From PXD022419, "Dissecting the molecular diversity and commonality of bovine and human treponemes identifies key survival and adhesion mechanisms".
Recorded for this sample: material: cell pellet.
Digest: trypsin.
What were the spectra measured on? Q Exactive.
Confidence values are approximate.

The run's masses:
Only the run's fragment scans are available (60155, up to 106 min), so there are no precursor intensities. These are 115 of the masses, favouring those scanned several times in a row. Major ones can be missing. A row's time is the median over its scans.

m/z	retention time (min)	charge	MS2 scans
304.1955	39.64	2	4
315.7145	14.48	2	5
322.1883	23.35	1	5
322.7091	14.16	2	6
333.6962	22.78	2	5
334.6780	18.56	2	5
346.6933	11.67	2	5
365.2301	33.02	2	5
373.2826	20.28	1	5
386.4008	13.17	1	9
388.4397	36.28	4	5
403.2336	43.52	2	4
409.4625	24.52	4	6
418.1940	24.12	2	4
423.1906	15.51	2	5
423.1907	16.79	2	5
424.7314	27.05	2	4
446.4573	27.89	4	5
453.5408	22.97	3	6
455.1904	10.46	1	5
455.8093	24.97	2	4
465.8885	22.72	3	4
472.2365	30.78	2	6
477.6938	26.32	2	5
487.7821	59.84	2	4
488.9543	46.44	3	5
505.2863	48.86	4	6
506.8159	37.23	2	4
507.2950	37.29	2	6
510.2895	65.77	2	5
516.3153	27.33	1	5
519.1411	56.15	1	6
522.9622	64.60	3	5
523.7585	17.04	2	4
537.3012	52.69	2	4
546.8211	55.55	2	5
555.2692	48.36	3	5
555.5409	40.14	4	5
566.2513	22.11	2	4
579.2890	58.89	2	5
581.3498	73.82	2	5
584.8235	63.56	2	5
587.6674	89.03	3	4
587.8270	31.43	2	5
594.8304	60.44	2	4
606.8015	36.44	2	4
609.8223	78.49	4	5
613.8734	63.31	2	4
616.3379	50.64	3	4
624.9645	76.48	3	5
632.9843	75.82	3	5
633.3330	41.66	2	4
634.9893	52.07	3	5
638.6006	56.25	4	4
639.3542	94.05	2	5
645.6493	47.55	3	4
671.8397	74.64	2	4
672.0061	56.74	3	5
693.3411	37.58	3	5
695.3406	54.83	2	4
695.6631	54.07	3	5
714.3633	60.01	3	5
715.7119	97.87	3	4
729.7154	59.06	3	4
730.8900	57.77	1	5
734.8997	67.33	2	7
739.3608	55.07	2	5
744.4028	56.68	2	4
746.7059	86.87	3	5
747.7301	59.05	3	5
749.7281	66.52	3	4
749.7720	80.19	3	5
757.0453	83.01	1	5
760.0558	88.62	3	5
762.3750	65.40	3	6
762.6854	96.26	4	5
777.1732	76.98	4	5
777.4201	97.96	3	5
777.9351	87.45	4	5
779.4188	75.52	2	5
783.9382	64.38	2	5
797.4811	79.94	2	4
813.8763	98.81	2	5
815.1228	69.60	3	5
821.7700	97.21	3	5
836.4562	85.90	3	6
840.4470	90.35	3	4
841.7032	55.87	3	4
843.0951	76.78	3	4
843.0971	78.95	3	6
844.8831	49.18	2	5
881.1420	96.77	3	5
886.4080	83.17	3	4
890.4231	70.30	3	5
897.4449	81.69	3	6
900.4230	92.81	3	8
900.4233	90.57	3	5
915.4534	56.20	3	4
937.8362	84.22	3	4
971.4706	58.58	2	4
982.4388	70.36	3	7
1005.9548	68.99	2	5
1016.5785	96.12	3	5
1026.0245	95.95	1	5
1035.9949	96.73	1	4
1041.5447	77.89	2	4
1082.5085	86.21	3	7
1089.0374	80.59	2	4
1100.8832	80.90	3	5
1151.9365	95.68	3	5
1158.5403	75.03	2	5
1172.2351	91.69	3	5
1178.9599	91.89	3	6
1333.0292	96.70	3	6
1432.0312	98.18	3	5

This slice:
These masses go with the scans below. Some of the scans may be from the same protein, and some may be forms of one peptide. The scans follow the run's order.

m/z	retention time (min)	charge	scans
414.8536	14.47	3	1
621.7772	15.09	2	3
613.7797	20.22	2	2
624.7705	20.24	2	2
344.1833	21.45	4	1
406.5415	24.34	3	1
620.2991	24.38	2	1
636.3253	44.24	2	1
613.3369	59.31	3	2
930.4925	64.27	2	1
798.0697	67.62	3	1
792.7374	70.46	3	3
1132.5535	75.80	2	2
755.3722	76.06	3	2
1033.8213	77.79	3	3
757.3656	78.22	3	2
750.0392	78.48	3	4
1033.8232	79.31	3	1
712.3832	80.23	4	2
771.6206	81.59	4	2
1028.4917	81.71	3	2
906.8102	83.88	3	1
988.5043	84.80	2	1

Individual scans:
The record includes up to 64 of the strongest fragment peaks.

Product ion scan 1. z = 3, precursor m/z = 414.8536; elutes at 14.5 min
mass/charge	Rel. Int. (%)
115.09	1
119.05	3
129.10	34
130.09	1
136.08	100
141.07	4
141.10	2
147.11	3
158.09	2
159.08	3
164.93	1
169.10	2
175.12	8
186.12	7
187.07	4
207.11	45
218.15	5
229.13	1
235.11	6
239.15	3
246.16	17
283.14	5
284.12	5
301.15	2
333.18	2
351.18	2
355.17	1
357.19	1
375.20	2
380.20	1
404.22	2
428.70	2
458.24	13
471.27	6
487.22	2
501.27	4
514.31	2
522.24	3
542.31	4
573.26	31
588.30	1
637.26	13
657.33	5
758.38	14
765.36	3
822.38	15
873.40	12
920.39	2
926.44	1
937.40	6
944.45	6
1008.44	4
Peptide: AYADGKDM[+15.9949]EAR - 99%
Peak assignments: 136.08 imm Y | 158.09 y1-NH3+ | 159.08 internal AD-CO | 175.12 y1+ | 186.12 internal GK | 187.07 internal AD | 207.11 a2+ | 229.13 y2-NH3+ | 235.11 b2+ | 246.16 y2+ | 301.15 internal DGK | 357.19 y3-H2O+ | 375.20 y3+ | 458.24 y4-CH4SO+ | 522.24 y4+ | 573.26 y5-CH4SO+ | 637.26 y5+ | 758.38 y7-CH4SO+ | 765.36 y6+ | 822.38 y7+ | 873.40 y8-CH4SO+ | 937.40 y8+ | 944.45 y9-CH4SO+ | 1008.44 y9+
Further peaks fit a co-eluting peptide: VRTNADSPADAK [z=3] - 147.11 y1+ | 218.15 y2+ | 333.18 y3+ | 404.22 y4+ | 471.27 b4+ | 501.27 y5+ | 542.31 b5+ | 588.30 y6+ | 657.33 b6+

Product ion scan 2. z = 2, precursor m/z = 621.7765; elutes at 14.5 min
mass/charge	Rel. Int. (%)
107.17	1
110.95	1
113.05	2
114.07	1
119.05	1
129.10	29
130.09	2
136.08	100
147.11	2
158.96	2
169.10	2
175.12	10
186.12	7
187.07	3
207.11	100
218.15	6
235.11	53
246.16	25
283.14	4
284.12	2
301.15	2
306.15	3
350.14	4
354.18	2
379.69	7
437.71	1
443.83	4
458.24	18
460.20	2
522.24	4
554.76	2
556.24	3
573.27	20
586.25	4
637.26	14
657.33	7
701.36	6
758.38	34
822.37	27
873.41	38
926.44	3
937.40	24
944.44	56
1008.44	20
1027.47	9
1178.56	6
Same neutral mass as scan 1, at another charge and at about the same time. Recurring here: that scan's b2+, y1+, y2+, y4+, y5+, y7+, y8+ and y9+.
Peptide: AYADGKDM[+15.9949]EAR - 99%
Peak assignments: 136.08 imm Y | 175.12 y1+ | 186.12 internal GK | 187.07 internal AD | 207.11 a2+ | 235.11 b2+ | 246.16 y2+ | 301.15 internal DGK | 306.15 b3+ | 350.14 internal YAD | 458.24 y4-CH4SO+ | 460.20 y8-H2O++ | 522.24 y4+ | 573.27 y5-CH4SO+ | 586.25 y10++ | 637.26 y5+ | 701.36 y6-CH4SO+ | 758.38 y7-CH4SO+ | 822.37 y7+ | 873.41 y8-CH4SO+ | 937.40 y8+ | 944.44 y9-CH4SO+ | 1008.44 y9+

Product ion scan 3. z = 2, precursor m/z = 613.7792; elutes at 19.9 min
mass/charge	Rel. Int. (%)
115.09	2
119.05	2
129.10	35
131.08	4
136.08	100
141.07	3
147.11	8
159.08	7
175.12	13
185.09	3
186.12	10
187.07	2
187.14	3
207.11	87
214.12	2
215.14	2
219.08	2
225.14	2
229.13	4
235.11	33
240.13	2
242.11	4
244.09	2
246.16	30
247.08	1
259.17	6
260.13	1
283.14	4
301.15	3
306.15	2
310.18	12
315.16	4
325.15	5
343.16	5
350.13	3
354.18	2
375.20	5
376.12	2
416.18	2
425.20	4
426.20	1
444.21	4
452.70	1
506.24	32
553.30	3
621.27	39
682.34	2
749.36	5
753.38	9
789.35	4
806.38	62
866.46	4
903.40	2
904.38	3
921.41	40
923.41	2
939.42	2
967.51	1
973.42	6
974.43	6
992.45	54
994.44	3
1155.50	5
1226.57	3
Compared with scan 2, this peptide measures about 15.99 Da lighter. Shared peaks include scan 2's b2+, b3+, y1+ and y2+. Shifted by that mass: that scan's y4+ to 506.24, y5+ to 621.27, y7+ to 806.38, y8+ to 921.41, y9+ to 992.45.
Peptide: AYADGKDMEAR - 99%
Peak assignments: 136.08 imm Y | 175.12 y1+ | 186.12 internal GK | 187.07 internal AD | 207.11 a2+ | 219.08 internal DM-CO | 229.13 y2-NH3+ | 235.11 b2+ | 244.09 internal ADG | 246.16 y2+ | 247.08 internal DM | 301.15 internal DGK | 306.15 b3+ | 350.13 internal YAD | 375.20 y3+ | 376.12 internal DME | 416.18 internal DGKD | 506.24 y4+ | 621.27 y5+ | 749.36 y6+ | 789.35 y7-NH3+ | 806.38 y7+ | 903.40 y8-H2O+ | 904.38 y8-NH3+ | 921.41 y8+ | 992.45 y9+ | 1155.50 y10+
Further peaks fit a co-eluting peptide: TGTTIAEKDYK [z=2] - 147.11 y1+ | 159.08 b2+ | 260.13 b3+ | 310.18 y2+ | 425.20 y3+ | 553.30 y4+ | 682.34 y5+ | 753.38 y6+ | 866.46 y7+ | 967.51 y8+

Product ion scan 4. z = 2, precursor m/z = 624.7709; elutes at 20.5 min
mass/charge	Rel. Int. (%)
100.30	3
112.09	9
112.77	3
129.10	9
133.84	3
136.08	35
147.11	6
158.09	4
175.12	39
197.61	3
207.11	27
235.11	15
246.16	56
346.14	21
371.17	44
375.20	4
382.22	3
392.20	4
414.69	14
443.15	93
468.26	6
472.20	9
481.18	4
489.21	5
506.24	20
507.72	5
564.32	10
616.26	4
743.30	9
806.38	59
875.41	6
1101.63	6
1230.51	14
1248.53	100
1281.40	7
Relative to scan 3, the neutral mass is about 21.98 Da heavier. Shared peaks include scan 3's b2+, y1+, y2+, y3+, y4+ and y7+.
Peptide: AYADGKDMEAR + a sodium ion in place of a proton (+21.982 Da) (site open) - 90%
Peak assignments: 112.09 imm R-NH3 | 136.08 imm Y | 158.09 y1-NH3+ | 175.12 y1+ | 207.11 a2+ | 235.11 b2+ | 246.16 y2+ | 375.20 y3+ | 443.15 b4+ | 472.20 y8++ | 489.21 y4-NH3+ | 506.24 y4+ | 507.72 y9++ | 616.26 p-NH3++ | 743.30 b7+ | 806.38 y7+ | 1248.53 p+

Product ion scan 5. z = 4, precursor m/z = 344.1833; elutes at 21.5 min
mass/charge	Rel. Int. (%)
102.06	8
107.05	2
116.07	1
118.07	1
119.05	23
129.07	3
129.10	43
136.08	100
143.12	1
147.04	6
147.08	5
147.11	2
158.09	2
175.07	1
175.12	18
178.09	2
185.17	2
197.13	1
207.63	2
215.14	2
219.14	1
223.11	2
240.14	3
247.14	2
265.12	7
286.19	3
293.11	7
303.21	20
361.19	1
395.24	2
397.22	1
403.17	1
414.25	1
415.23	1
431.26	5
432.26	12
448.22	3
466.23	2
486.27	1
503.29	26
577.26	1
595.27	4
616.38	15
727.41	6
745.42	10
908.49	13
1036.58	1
Peptide: YSSKYELAEKR - 99%
Peak assignments: 102.06 imm E | 136.08 imm Y | 147.08 internal SS-CO | 158.09 y1-NH3+ | 175.07 internal SS | 175.12 y1+ | 207.63 y3-H2O++ | 223.11 a2+ | 265.12 internal YE-CO | 286.19 y2-NH3+ | 293.11 internal YE | 303.21 y2+ | 414.25 y3-H2O+ | 415.23 y3-NH3+ | 432.26 y3+ | 448.22 b4-H2O+ | 466.23 b4+ | 486.27 y4-NH3+ | 503.29 y4+ | 616.38 y5+ | 727.41 y6-H2O+ | 745.42 y6+ | 908.49 y7+ | 1036.58 y8+

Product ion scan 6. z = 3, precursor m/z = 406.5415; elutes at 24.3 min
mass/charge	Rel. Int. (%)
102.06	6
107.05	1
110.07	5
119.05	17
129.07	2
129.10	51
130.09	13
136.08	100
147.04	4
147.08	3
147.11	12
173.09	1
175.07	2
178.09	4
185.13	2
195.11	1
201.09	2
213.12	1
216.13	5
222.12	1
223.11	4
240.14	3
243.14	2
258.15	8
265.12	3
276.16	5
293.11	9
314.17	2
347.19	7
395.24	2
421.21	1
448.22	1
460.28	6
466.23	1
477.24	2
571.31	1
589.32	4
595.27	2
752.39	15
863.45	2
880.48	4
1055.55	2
Compared with scan 5, the neutral mass is about 156.10 Da lighter. Shared peaks include that scan's b4+. Shifted by that mass: scan 5's y2+ to 147.11 (y1+ here), y3+ to 276.16 (y2+ here), y4+ to 347.19 (y3+ here), y5+ to 460.28 (y4+ here), y6+ to 589.32 (y5+ here).
Peptide: YSSKYELAEK - 99%
Peak assignments: 102.06 imm E | 129.10 y1-H2O+ | 130.09 y1-NH3+ | 136.08 imm Y | 147.08 internal SS-CO | 147.11 y1+ | 173.09 internal AE-CO | 175.07 internal SS | 185.13 internal LA | 201.09 internal AE | 216.13 internal SK | 223.11 a2+ | 243.14 internal EL | 258.15 y2-H2O+ | 265.12 internal YE-CO | 276.16 y2+ | 293.11 internal YE | 314.17 internal ELA | 347.19 y3+ | 421.21 internal KYE | 448.22 b4-H2O+ | 460.28 y4+ | 466.23 b4+ | 477.24 internal YELA | 571.31 y5-H2O+ | 589.32 y5+ | 752.39 y6+ | 863.45 y7-NH3+ | 880.48 y7+

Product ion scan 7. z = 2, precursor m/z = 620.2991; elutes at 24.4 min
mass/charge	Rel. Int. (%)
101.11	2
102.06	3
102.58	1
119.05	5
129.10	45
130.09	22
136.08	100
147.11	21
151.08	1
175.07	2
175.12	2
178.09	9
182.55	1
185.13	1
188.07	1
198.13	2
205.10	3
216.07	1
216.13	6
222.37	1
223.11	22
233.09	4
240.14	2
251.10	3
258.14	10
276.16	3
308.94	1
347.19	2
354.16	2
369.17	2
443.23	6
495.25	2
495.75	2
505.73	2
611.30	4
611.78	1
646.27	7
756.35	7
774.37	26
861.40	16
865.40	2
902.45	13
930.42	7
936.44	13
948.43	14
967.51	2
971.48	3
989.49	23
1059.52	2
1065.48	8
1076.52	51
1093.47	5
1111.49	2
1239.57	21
Relative to scan 6, this peptide measures about 21.98 Da heavier. Recurring here: scan 6's y1+, y2+ and y3+. Moved by the same mass: scan 6's y5+ to 611.30, y6+ to 774.37, y7+ to 902.45.
Peptide: YSSKYELAEK with a sodium ion in place of a proton (+21.982 Da); the site is not settled - 90%
Peak assignments: 101.11 imm K | 102.06 imm E | 129.10 y1-H2O+ | 130.09 y1-NH3+ | 136.08 imm Y | 147.11 y1+ | 175.07 internal SS | 185.13 internal LA | 198.13 internal SK-H2O | 216.13 internal SK | 223.11 a2+ | 233.09 b2-H2O+ | 251.10 b2+ | 258.14 y2-H2O+ | 276.16 y2+ | 347.19 y3+ | 495.25 y8++ | 611.30 y5+ | 611.78 p-NH3++ | 756.35 y6-H2O+ | 774.37 y6+ | 902.45 y7+ | 971.48 y8-H2O+ | 989.49 y8+ | 1065.48 a9+ | 1076.52 y9+ | 1093.47 b9+

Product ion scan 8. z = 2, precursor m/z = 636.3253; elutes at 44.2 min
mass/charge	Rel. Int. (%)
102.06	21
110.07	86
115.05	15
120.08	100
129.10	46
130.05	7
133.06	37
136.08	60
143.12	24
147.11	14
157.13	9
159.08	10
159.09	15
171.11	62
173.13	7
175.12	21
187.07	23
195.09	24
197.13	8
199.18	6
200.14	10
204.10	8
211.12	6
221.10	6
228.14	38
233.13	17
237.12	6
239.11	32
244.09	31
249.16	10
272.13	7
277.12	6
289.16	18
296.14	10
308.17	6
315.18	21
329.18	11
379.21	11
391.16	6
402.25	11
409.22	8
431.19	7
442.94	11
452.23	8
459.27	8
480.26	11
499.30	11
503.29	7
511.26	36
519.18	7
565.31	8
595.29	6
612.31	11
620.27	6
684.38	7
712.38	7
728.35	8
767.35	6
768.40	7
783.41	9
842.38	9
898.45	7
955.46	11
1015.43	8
Peptide: IGGEFGVTHGLAN - 99%
Peak assignments: 102.06 imm E | 110.07 imm H | 115.05 y1-H2O+ | 120.08 imm F | 133.06 y1+ | 143.12 a2+ | 171.11 b2+ | 187.07 y2-NH3+ | 195.09 internal HG | 200.14 a3+ | 204.10 y2+ | 211.12 internal TH-CO | 221.10 internal TH-H2O | 228.14 b3+ | 239.11 internal TH | 244.09 internal GGE | 277.12 internal EF | 296.14 internal THG | 308.17 internal HGL | 379.21 internal HGLA | 391.16 internal GGEF | 409.22 internal THGL | 511.26 y5+ | 595.29 y6-NH3+ | 612.31 y6+ | 768.40 y8+ | 898.45 b9+ | 955.46 b10+

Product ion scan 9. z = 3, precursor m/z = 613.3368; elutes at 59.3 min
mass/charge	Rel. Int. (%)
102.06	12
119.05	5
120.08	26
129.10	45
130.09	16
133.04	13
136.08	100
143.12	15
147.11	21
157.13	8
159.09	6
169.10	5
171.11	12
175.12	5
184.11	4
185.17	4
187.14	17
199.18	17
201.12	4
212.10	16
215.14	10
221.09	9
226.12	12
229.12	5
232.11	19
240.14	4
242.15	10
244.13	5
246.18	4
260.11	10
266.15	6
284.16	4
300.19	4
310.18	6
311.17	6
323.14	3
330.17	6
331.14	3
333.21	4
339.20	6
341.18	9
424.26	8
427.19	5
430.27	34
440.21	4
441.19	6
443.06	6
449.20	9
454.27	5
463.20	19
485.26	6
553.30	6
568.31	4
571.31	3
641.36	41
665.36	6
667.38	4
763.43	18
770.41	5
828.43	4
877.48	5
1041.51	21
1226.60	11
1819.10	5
Peptide: AGIESIIIDGVEPNPSVK - 99%
Peak assignments: 102.06 imm E | 129.10 y1-H2O+ | 130.09 y1-NH3+ | 147.11 y1+ | 242.15 b3+ | 246.18 y2+ | 266.15 internal PSV-H2O | 284.16 internal PSV | 330.17 internal IES | 333.21 y3+ | 430.27 y4+ | 440.21 b5-H2O+ | 553.30 b6-H2O+ | 571.31 b6+ | 641.36 y6+ | 770.41 y7+ | 1041.51 y10+

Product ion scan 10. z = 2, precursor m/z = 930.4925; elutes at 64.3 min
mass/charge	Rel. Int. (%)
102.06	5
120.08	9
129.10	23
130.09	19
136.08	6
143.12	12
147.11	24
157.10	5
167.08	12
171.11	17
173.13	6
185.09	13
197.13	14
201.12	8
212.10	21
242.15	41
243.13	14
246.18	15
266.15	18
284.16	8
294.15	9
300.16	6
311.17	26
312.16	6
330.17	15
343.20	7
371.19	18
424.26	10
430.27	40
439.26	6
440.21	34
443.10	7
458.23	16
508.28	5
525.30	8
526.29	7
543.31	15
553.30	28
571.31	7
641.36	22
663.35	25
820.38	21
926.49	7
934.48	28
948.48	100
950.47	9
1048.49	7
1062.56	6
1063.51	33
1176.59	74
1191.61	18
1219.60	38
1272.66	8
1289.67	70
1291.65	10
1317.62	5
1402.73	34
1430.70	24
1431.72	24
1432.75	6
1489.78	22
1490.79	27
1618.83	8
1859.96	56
Relative to scan 9, this peptide measures about 21.98 Da heavier. The peaks in common include scan 9's b3+, b6+, y1+, y2+, y4+ and y6+. Shifted by that mass: that scan's y10+ to 1063.51.
Peptide: AGIESIIIDGVEPNPSVK with a sodium ion in place of a proton (+21.982 Da) (unlocalised) - 90%
Peak assignments: 102.06 imm E | 129.10 y1-H2O+ | 130.09 y1-NH3+ | 143.12 internal GI-CO | 147.11 y1+ | 157.10 internal GV | 167.08 internal PS-H2O | 171.11 internal GI | 173.13 internal SI-CO | 185.09 internal PS | 201.12 internal SI | 212.10 internal PN | 242.15 b3+ | 243.13 internal IE | 246.18 y2+ | 266.15 internal PSV-H2O | 284.16 internal PSV | 300.16 internal GIE | 312.16 internal IES-H2O | 330.17 internal IES | 343.20 a4+ | 371.19 b4+ | 430.27 y4+ | 440.21 b5-H2O+ | 458.23 b5+ | 526.29 y5-H2O+ | 543.31 a6+ | 553.30 b6-H2O+ | 571.31 b6+ | 641.36 y6+ | 926.49 y9+ | 934.48 b9+ | 1063.51 y10+ | 1176.59 y11+ | 1219.60 b12+ | 1272.66 y12-NH3+ | 1289.67 y12+ | 1430.70 b14+ | 1489.78 y14+ | 1618.83 y15+

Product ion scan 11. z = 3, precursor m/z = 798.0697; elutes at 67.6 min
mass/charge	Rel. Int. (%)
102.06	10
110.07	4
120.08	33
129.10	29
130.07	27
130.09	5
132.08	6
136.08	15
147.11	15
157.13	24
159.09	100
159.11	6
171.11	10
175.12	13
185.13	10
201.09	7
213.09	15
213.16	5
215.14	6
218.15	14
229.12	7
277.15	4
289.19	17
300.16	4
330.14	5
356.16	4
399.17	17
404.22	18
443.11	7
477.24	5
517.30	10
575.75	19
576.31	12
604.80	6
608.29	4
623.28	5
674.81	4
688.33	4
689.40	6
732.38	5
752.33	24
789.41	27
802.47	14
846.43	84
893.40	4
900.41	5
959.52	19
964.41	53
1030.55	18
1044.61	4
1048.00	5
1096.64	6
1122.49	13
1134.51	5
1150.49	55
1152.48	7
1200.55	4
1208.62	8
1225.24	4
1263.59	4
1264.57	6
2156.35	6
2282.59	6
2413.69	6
Peptide: KM[+15.9949]AEFEPDWIVAIGGGSALDAAK - 99%
Peak assignments: 102.06 imm E | 120.08 imm F | 129.10 y1-H2O+ | 130.09 y1-NH3+ | 147.11 y1+ | 157.13 internal AI-CO | 159.09 imm W | 171.11 internal VA | 185.13 internal AI | 201.09 internal AE | 213.09 internal PD | 213.16 internal IV | 218.15 y2+ | 229.12 internal LD | 289.19 y3+ | 300.16 internal ALD | 399.17 internal PDW | 404.22 y4+ | 517.30 y5+ | 575.75 b9++ | 623.28 b5+ | 688.33 b6-CH4SO+ | 732.38 y8+ | 752.33 b6+ | 789.41 y9+ | 846.43 y10+ | 900.41 b8-CH4SO+ | 959.52 y11+ | 964.41 b8+ | 1030.55 y12+ | 1122.49 a9+ | 1150.49 b9+

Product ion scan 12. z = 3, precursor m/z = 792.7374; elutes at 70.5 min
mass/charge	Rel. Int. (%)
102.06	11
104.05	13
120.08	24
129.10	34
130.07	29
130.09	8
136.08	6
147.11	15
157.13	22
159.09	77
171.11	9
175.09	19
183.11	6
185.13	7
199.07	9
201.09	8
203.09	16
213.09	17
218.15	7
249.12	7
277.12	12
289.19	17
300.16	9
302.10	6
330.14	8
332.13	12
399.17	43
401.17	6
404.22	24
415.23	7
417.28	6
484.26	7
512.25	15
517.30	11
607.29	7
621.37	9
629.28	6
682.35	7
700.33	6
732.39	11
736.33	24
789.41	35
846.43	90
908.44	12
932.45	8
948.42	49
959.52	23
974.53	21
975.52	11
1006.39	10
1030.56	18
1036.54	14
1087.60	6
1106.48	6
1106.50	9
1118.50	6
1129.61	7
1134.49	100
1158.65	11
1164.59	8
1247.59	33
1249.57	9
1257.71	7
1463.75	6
Compared with scan 11, this peptide measures about 16.00 Da lighter. Shared peaks include that scan's y3+, y4+, y5+, y8+, y9+, y10+, y11+ and y12+. Shifted by that mass: scan 11's b5+ to 607.29, b6+ to 736.33, b8+ to 948.42, b9+ to 1134.49.
Peptide: KMAEFEPDWIVAIGGGSALDAAK - 99%
Peak assignments: 102.06 imm E | 104.05 imm M | 120.08 imm F | 129.10 y1-H2O+ | 130.09 y1-NH3+ | 147.11 y1+ | 157.13 internal AI-CO | 159.09 imm W | 171.11 internal VA | 175.09 internal MA-CO | 185.13 internal AI | 201.09 internal AE | 203.09 internal MA | 213.09 internal PD | 218.15 y2+ | 249.12 internal EF-CO | 277.12 internal EF | 289.19 y3+ | 300.16 internal ALD | 332.13 internal MAE | 399.17 internal PDW | 404.22 y4+ | 512.25 internal PDWI | 517.30 y5+ | 607.29 b5+ | 732.39 y8+ | 736.33 b6+ | 789.41 y9+ | 846.43 y10+ | 948.42 b8+ | 959.52 y11+ | 1030.56 y12+ | 1106.50 a9+ | 1129.61 y13+ | 1134.49 b9+ | 1247.59 b10+

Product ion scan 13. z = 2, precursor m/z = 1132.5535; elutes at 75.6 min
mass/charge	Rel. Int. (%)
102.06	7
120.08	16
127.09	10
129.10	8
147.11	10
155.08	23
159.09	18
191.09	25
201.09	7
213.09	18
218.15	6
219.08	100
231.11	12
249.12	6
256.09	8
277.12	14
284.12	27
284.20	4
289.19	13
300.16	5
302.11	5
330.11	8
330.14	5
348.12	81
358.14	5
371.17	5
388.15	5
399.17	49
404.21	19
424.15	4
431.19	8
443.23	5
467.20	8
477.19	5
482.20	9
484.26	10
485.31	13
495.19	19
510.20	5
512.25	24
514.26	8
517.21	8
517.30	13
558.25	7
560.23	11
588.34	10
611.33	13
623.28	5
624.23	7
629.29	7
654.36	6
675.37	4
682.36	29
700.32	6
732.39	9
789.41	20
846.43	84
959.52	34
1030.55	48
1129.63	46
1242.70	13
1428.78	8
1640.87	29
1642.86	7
Relative to scan 11, the neutral mass is about 128.09 Da lighter. The peaks in common include scan 11's y3+, y4+, y5+, y8+, y9+, y10+, y11+ and y12+. Shifted by that mass: scan 11's b5+ to 495.19 (b4+ here), b6+ to 624.23 (b5+ here).
Peptide: M[+15.9949]AEFEPDWIVAIGGGSALDAAK - 99%
Peak assignments: 102.06 imm E | 120.08 imm F | 129.10 y1-H2O+ | 147.11 y1+ | 155.08 b2-CH4SO+ | 159.09 imm W | 191.09 a2+ | 201.09 internal AE | 213.09 internal PD | 218.15 y2+ | 219.08 b2+ | 249.12 internal EF-CO | 277.12 internal EF | 284.12 b3-CH4SO+ | 284.20 internal IVA | 289.19 y3+ | 300.16 internal ALD | 302.11 internal DW | 330.11 b3-H2O+ | 348.12 b3+ | 399.17 internal PDW | 404.21 y4+ | 431.19 b4-CH4SO+ | 467.20 a4+ | 495.19 b4+ | 512.25 internal PDWI | 517.30 y5+ | 560.23 b5-CH4SO+ | 588.34 y6+ | 624.23 b5+ | 675.37 y7+ | 682.36 internal PDWIVA | 732.39 y8+ | 789.41 y9+ | 846.43 y10+ | 959.52 y11+ | 1030.55 y12+ | 1129.63 y13+ | 1242.70 y14+ | 1428.78 y15+ | 1640.87 y17+

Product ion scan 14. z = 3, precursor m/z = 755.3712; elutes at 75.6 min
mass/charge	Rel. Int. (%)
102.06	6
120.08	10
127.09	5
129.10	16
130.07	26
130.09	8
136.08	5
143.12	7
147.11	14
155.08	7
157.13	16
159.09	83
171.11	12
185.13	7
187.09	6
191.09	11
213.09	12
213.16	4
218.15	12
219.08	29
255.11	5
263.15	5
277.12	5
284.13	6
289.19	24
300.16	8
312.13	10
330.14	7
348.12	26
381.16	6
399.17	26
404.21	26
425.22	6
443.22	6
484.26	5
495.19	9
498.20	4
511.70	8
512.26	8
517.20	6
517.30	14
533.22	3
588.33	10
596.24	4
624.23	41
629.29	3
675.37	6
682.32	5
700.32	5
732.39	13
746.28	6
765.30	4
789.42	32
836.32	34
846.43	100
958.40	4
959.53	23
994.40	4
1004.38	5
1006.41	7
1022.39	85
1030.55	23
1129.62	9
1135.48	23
The same neutral mass as scan 13, in a different charge state and at about the same time. Shared peaks include that scan's y6+, y7+, y8+, y9+, y10+, y11+, y12+ and y13+.
Peptide: M[+15.9949]AEFEPDWIVAIGGGSALDAAK - 99%
Peak assignments: 102.06 imm E | 120.08 imm F | 129.10 y1-H2O+ | 130.09 y1-NH3+ | 143.12 internal VA-CO | 147.11 y1+ | 155.08 b2-CH4SO+ | 157.13 internal AI-CO | 159.09 imm W | 171.11 internal VA | 185.13 internal AI | 191.09 a2+ | 213.09 internal PD | 213.16 internal IV | 218.15 y2+ | 219.08 b2+ | 277.12 internal EF | 284.13 b3-CH4SO+ | 289.19 y3+ | 300.16 internal ALD | 348.12 b3+ | 399.17 internal PDW | 404.21 y4+ | 495.19 b4+ | 517.30 y5+ | 588.33 y6+ | 596.24 a5+ | 624.23 b5+ | 675.37 y7+ | 732.39 y8+ | 789.42 y9+ | 836.32 b7+ | 846.43 y10+ | 958.40 b8-CH4SO+ | 959.53 y11+ | 994.40 a8+ | 1004.38 b8-H2O+ | 1022.39 b8+ | 1030.55 y12+ | 1129.62 y13+ | 1135.48 b9+

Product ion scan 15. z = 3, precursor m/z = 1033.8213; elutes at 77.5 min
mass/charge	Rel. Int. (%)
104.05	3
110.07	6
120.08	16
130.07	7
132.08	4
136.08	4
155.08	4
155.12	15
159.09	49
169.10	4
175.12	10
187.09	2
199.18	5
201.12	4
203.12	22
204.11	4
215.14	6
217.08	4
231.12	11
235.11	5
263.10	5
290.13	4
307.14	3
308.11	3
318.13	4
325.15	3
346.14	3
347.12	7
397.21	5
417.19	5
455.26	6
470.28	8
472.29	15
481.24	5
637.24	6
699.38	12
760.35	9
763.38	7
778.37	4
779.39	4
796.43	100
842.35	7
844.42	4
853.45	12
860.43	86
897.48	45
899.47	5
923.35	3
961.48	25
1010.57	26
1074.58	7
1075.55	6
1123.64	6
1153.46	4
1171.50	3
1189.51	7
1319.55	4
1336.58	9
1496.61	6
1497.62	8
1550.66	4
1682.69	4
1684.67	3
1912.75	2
Peptide: VMWC[+57.0215]FYEHPAIDFTDIITPGSM[+15.9949]PSLR - 90%
Peak assignments: 104.05 imm M | 110.07 imm H | 120.08 imm F | 136.08 imm Y | 155.08 internal PG | 159.09 imm W | 169.10 internal PA | 175.12 y1+ | 201.12 internal SL | 203.12 a2+ | 215.14 internal IT | 217.08 internal TD | 231.12 b2+ | 235.11 internal DF-CO | 263.10 internal DF | 290.13 internal MW-CO | 308.11 internal C[+57.0215]F | 318.13 internal MW | 347.12 internal WC[+57.0215] | 397.21 internal PAID | 417.19 b3+ | 455.26 y4-NH3+ | 472.29 y4+ | 481.24 y9++ | 699.38 y7-CH4SO+ | 763.38 y7+ | 796.43 y8-CH4SO+ | 860.43 y8+ | 897.48 y9-CH4SO+ | 961.48 y9+ | 1010.57 y10-CH4SO+ | 1074.58 y10+ | 1153.46 b8+

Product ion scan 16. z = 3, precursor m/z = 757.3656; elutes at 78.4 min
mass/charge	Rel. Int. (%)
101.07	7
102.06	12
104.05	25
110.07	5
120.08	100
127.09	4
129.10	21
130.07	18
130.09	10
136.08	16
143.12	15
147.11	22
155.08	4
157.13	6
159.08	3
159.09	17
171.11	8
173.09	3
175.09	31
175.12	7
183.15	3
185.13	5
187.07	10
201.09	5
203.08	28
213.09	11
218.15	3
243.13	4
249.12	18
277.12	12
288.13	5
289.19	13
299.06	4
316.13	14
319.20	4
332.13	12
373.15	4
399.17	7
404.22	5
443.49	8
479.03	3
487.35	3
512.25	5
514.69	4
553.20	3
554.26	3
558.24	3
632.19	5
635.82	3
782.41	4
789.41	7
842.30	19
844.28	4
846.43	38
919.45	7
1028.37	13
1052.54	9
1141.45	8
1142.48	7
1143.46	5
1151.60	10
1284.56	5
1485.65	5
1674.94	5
Against scan 13, this peptide measures about 5.98 Da heavier. The peaks in common include scan 13's y1+, y2+, y3+, y4+, y9+ and y10+.
Peptide: MAEFEPDWIVAIGGGSALDAAK with a sodium ion in place of a proton (+21.982 Da) (unlocalised) - 90%
Peak assignments: 102.06 imm E | 104.05 imm M | 120.08 imm F | 129.10 y1-H2O+ | 130.09 y1-NH3+ | 143.12 internal VA-CO | 147.11 y1+ | 157.13 internal AI-CO | 159.09 imm W | 171.11 internal VA | 173.09 internal AE-CO | 175.09 a2+ | 185.13 internal AI | 187.07 internal DA | 201.09 internal AE | 203.08 b2+ | 213.09 internal PD | 218.15 y2+ | 249.12 internal EF-CO | 277.12 internal EF | 289.19 y3+ | 332.13 b3+ | 399.17 internal PDW | 404.22 y4+ | 789.41 y9+ | 842.30 b7+ | 846.43 y10+ | 1028.37 b8+ | 1141.45 b9+

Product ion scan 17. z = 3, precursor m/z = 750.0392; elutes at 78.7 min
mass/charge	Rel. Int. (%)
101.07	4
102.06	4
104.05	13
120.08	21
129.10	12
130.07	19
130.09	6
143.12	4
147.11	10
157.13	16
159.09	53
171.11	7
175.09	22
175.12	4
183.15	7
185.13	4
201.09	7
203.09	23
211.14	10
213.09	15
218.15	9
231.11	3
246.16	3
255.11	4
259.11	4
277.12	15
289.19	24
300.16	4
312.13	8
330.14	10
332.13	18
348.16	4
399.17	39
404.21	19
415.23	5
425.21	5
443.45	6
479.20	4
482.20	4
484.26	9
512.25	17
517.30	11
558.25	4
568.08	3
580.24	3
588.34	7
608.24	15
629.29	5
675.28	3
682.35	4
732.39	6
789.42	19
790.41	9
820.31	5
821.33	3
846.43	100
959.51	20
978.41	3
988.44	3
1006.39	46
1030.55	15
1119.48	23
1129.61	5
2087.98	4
Compared with scan 14, this peptide measures about 16.00 Da lighter. Recurring here: that scan's y5+, y6+, y8+, y9+, y10+, y11+, y12+ and y13+. Shifted by that mass: that scan's b2+ to 203.09, b3+ to 332.13, b4+ to 479.20, b5+ to 608.24, b7+ to 820.31.
Peptide: MAEFEPDWIVAIGGGSALDAAK - 99%
Peak assignments: 102.06 imm E | 104.05 imm M | 120.08 imm F | 129.10 y1-H2O+ | 130.09 y1-NH3+ | 143.12 internal VA-CO | 147.11 y1+ | 157.13 internal AI-CO | 159.09 imm W | 171.11 internal VA | 175.09 a2+ | 185.13 internal AI | 201.09 internal AE | 203.09 b2+ | 213.09 internal PD | 218.15 y2+ | 259.11 internal GGGS | 277.12 internal EF | 289.19 y3+ | 300.16 internal ALD | 332.13 b3+ | 348.16 internal AEF | 399.17 internal PDW | 404.21 y4+ | 479.20 b4+ | 512.25 internal PDWI | 517.30 y5+ | 580.24 a5+ | 588.34 y6+ | 608.24 b5+ | 682.35 internal PDWIVA | 732.39 y8+ | 789.42 y9+ | 820.31 b7+ | 846.43 y10+ | 959.51 y11+ | 978.41 a8+ | 1006.39 b8+ | 1030.55 y12+ | 1119.48 b9+ | 1129.61 y13+

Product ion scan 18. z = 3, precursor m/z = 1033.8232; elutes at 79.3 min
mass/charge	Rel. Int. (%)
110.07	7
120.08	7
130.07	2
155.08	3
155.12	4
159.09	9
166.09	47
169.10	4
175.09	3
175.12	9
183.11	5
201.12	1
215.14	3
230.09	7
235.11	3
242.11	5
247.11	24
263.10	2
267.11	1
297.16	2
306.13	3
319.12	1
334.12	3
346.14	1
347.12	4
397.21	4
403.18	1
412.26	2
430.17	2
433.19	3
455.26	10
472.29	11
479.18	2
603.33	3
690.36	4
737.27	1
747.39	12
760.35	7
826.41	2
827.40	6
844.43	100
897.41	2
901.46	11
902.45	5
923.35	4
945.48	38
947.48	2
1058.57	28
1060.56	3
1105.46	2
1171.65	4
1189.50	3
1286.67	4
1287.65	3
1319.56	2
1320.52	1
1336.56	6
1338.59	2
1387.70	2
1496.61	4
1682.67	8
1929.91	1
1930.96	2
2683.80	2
Peptide: VM[+15.9949]WC[+57.0215]FYEHPAIDFTDIITPGSMPSLR - 99%
Peak assignments: 110.07 imm H | 120.08 imm F | 155.08 internal PG | 159.09 imm W | 169.10 internal PA | 175.12 y1+ | 183.11 b2-CH4SO+ | 201.12 internal SL | 215.14 internal IT | 235.11 internal DF-CO | 242.11 internal PGS | 247.11 b2+ | 263.10 internal DF | 267.11 internal EH | 306.13 internal M[+15.9949]W-CO | 319.12 internal WC[+57.0215]-CO | 334.12 internal M[+15.9949]W | 347.12 internal WC[+57.0215] | 397.21 internal PAID | 430.17 internal YEH | 433.19 b3+ | 455.26 y4-NH3+ | 472.29 y4+ | 479.18 internal DFTD | 603.33 y5+ | 690.36 y6+ | 747.39 y7+ | 827.40 y8-NH3+ | 844.43 y8+ | 945.48 y9+ | 1058.57 y10+ | 1105.46 b8-CH4SO+ | 1171.65 y11+ | 1286.67 y12+

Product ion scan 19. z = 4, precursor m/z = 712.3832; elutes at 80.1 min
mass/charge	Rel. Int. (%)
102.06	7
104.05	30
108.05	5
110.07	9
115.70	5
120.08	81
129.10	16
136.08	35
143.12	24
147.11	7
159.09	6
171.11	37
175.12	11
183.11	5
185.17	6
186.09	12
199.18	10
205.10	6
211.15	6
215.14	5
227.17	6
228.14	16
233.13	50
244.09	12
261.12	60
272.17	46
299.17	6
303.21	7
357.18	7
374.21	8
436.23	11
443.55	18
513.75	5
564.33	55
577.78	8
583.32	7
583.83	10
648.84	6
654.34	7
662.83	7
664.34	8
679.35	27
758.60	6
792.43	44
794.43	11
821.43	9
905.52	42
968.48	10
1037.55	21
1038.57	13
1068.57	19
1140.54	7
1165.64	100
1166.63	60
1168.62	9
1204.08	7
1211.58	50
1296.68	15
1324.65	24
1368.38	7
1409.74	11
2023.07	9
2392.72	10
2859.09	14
Peptide: IGGEFGVTHGLANAILMPYIIDFNRK - 99%
Peak assignments: 102.06 imm E | 104.05 imm M | 110.07 imm H | 120.08 imm F | 129.10 y1-H2O+ | 136.08 imm Y | 143.12 a2+ | 147.11 y1+ | 171.11 b2+ | 186.09 internal AN | 199.18 internal IL-CO | 205.10 internal FG | 227.17 internal IL | 228.14 b3+ | 233.13 internal PY-CO | 244.09 internal GGE | 261.12 internal PY | 299.17 internal LAN | 303.21 y2+ | 357.18 b4+ | 374.21 internal PYI | 564.33 y4+ | 583.32 y9++ | 648.84 y10++ | 662.83 b14++ | 679.35 y5+ | 792.43 y6+ | 905.52 y7+ | 1068.57 y8+ | 1165.64 y9+ | 1296.68 y10+ | 1324.65 b14+ | 1409.74 y11+

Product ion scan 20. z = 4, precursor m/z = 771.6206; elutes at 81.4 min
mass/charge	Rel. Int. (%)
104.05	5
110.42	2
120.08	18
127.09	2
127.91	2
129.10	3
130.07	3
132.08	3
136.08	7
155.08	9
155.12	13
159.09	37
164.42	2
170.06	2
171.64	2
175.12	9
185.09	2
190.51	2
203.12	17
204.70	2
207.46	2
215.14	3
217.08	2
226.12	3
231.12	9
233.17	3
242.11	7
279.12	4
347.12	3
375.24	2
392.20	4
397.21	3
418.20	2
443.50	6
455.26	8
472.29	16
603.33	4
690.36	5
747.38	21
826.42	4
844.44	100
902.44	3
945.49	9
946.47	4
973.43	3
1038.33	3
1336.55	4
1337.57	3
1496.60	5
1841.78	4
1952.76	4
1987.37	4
Relative to scan 15, this peptide measures about 15.99 Da lighter. Recurring here: scan 15's b2+, y1+ and y4+. Shifted by that mass: scan 15's y7+ to 747.38, y8+ to 844.44, y9+ to 945.49.
Peptide: VMWC[+57.0215]FYEHPAIDFTDIITPGSMPSLR - 90%
Peak assignments: 104.05 imm M | 120.08 imm F | 127.09 internal PG-CO | 136.08 imm Y | 155.08 internal PG | 159.09 imm W | 175.12 y1+ | 185.09 internal PS | 203.12 a2+ | 215.14 internal IT | 217.08 internal TD | 231.12 b2+ | 242.11 internal PGS | 347.12 internal WC[+57.0215] | 375.24 y3+ | 397.21 internal PAID | 455.26 y4-NH3+ | 472.29 y4+ | 603.33 y5+ | 690.36 y6+ | 747.38 y7+ | 826.42 y8-H2O+ | 844.44 y8+ | 945.49 y9+

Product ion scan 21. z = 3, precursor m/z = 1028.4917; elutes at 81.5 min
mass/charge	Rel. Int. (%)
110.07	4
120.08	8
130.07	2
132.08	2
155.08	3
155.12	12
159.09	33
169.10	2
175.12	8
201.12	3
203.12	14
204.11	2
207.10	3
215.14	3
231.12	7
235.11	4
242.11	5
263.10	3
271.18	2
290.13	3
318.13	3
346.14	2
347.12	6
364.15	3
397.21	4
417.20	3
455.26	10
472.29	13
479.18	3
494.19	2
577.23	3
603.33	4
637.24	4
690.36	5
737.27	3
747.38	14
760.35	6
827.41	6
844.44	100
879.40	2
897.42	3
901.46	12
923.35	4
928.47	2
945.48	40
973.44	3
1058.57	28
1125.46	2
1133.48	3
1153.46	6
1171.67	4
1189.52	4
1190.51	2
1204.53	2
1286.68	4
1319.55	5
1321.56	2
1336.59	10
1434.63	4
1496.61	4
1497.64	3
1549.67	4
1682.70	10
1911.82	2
The same neutral mass as scan 20, in a different charge state and at about the same time. Recurring here: scan 20's b2+, y1+, y4+, y5+, y6+, y7+, y8+ and y9+.
Peptide: VMWC[+57.0215]FYEHPAIDFTDIITPGSMPSLR - 99%
Peak assignments: 110.07 imm H | 120.08 imm F | 155.08 internal PG | 159.09 imm W | 169.10 internal PA | 175.12 y1+ | 201.12 internal SL | 203.12 a2+ | 215.14 internal IT | 231.12 b2+ | 242.11 internal PGS | 263.10 internal DF | 271.18 y2-NH3+ | 290.13 internal MW-CO | 318.13 internal MW | 346.14 internal DFT-H2O | 347.12 internal WC[+57.0215] | 364.15 internal DFT | 397.21 internal PAID | 417.20 b3+ | 455.26 y4-NH3+ | 472.29 y4+ | 479.18 internal DFTD | 494.19 internal WC[+57.0215]F | 577.23 b4+ | 603.33 y5+ | 690.36 y6+ | 747.38 y7+ | 827.41 y8-NH3+ | 844.44 y8+ | 928.47 y9-NH3+ | 945.48 y9+ | 1058.57 y10+ | 1125.46 a8+ | 1153.46 b8+ | 1286.68 y12+ | 1321.56 b10+ | 1434.63 b11+ | 1549.67 b12+

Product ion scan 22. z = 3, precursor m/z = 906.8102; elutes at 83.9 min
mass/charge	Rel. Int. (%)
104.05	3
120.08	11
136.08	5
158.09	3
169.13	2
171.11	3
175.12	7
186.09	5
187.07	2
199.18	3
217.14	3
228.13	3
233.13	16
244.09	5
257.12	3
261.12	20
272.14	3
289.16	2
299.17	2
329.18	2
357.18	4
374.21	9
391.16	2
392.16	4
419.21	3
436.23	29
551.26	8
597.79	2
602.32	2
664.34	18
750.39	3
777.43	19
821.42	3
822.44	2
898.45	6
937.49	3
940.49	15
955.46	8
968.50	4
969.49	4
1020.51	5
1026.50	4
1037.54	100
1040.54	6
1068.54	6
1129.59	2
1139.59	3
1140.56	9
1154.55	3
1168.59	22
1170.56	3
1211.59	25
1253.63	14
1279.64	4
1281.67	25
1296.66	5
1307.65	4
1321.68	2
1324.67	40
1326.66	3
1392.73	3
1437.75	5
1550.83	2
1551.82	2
Compared with scan 19, this peptide measures about 128.09 Da lighter. Recurring here: scan 19's b2+, b3+, b4+ and b14+. Moved by the same mass: scan 19's y2+ to 175.12 (y1+ here), y4+ to 436.23 (y3+ here), y5+ to 551.26 (y4+ here), y6+ to 664.34 (y5+ here), y7+ to 777.43 (y6+ here).
Peptide: IGGEFGVTHGLANAILMPYIIDFNR - 99%
Peak assignments: 104.05 imm M | 120.08 imm F | 136.08 imm Y | 158.09 y1-NH3+ | 171.11 b2+ | 175.12 y1+ | 186.09 internal AN | 187.07 internal GE | 228.13 b3+ | 233.13 internal PY-CO | 244.09 internal GGE | 257.12 internal ANA | 261.12 internal PY | 272.14 y2-NH3+ | 289.16 y2+ | 299.17 internal LAN | 329.18 a4+ | 357.18 b4+ | 374.21 internal PYI | 391.16 internal GGEF | 392.16 internal MPY | 419.21 y3-NH3+ | 436.23 y3+ | 551.26 y4+ | 602.32 internal PYIID | 664.34 y5+ | 777.43 y6+ | 898.45 b9+ | 940.49 y7+ | 955.46 b10+ | 1020.51 y8-NH3+ | 1037.54 y8+ | 1068.54 b11+ | 1139.59 b12+ | 1168.59 y9+ | 1253.63 b13+ | 1281.67 y10+ | 1307.65 b14-NH3+ | 1324.67 b14+ | 1437.75 b15+ | 1550.83 b16+

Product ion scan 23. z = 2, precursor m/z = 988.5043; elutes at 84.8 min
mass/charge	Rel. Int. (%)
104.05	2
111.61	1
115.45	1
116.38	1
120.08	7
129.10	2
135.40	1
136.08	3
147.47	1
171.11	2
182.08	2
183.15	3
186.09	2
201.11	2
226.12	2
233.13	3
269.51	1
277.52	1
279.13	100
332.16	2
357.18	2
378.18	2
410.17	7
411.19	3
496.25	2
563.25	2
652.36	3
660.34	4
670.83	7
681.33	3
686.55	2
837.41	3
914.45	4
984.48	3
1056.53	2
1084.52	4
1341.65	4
Peptide: IGGEFGVTH[+15.9949]GLANAILMPY - 75%
Peak assignments: 104.05 imm M | 120.08 imm F | 136.08 imm Y | 171.11 b2+ | 182.08 y1+ | 186.09 internal AN | 279.13 y2+ | 357.18 b4+ | 410.17 y3+ | 660.34 b7+ | 670.83 b14++ | 914.45 b9+ | 1084.52 b11+

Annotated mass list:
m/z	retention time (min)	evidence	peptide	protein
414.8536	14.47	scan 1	AYADGKDM[+15.9949]EAR	Iron-containing alcohol dehydrogenase (A0AAE6IT57)
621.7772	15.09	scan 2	AYADGKDM[+15.9949]EAR	Iron-containing alcohol dehydrogenase (A0AAE6IT57)
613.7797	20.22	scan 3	AYADGKDMEAR	Iron-containing alcohol dehydrogenase (A0AAE6IT57)
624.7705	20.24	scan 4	AYADGKDMEAR plus a sodium ion in place of a proton (+21.982 Da), site not determined	Iron-containing alcohol dehydrogenase (A0AAE6IT57)
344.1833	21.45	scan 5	YSSKYELAEKR	Iron-containing alcohol dehydrogenase (A0AAE6IT57)
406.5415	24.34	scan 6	YSSKYELAEK	Iron-containing alcohol dehydrogenase (A0AAE6IT57)
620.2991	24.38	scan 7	YSSKYELAEK + a sodium ion in place of a proton (+21.982 Da) (site open)	Iron-containing alcohol dehydrogenase (A0AAE6IT57)
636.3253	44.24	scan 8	IGGEFGVTHGLAN	Iron-containing alcohol dehydrogenase (A0AAE6IT57)
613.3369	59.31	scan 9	AGIESIIIDGVEPNPSVK	Iron-containing alcohol dehydrogenase (A0AAE6IT57)
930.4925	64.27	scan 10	AGIESIIIDGVEPNPSVK with a sodium ion in place of a proton (+21.982 Da) (unlocalised)	Iron-containing alcohol dehydrogenase (A0AAE6IT57)
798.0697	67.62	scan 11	KM[+15.9949]AEFEPDWIVAIGGGSALDAAK	Iron-containing alcohol dehydrogenase (A0AAE6IT57)
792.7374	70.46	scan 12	KMAEFEPDWIVAIGGGSALDAAK	Iron-containing alcohol dehydrogenase (A0AAE6IT57)
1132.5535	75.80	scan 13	M[+15.9949]AEFEPDWIVAIGGGSALDAAK	Iron-containing alcohol dehydrogenase (A0AAE6IT57)
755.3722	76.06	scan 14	M[+15.9949]AEFEPDWIVAIGGGSALDAAK	Iron-containing alcohol dehydrogenase (A0AAE6IT57)
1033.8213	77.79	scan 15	VMWC[+57.0215]FYEHPAIDFTDIITPGSM[+15.9949]PSLR	Iron-containing alcohol dehydrogenase (A0AAE6IT57)
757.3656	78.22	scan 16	MAEFEPDWIVAIGGGSALDAAK and a sodium ion in place of a proton (+21.982 Da), position not fixed by the fragments	Iron-containing alcohol dehydrogenase (A0AAE6IT57)
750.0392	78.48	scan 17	MAEFEPDWIVAIGGGSALDAAK	Iron-containing alcohol dehydrogenase (A0AAE6IT57)
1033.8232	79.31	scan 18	VM[+15.9949]WC[+57.0215]FYEHPAIDFTDIITPGSMPSLR	Iron-containing alcohol dehydrogenase (A0AAE6IT57)
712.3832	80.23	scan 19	IGGEFGVTHGLANAILMPYIIDFNRK	Iron-containing alcohol dehydrogenase (A0AAE6IT57)
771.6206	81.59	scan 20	VMWC[+57.0215]FYEHPAIDFTDIITPGSMPSLR	Iron-containing alcohol dehydrogenase (A0AAE6IT57)
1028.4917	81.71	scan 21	VMWC[+57.0215]FYEHPAIDFTDIITPGSMPSLR	Iron-containing alcohol dehydrogenase (A0AAE6IT57)
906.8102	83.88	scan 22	IGGEFGVTHGLANAILMPYIIDFNR	Iron-containing alcohol dehydrogenase (A0AAE6IT57)
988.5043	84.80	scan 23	IGGEFGVTH[+15.9949]GLANAILMPY (uncertain)	Iron-containing alcohol dehydrogenase (A0AAE6IT57), if the peptide is right

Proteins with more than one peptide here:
- Scans 1, 2, 3, 4, 5, 6, 7, 8, 9, 10, 11, 12, 13, 14, 15, 16, 17, 18, 19, 20, 21 and 22: 10 peptides of Iron-containing alcohol dehydrogenase (FUT82_07395, A0AAE6IT57, Treponema phagedenis). These scans cover residues 55-72, 80-128, 230-240 and 269-305 of its 384 residues. Scan 23 may belong here too.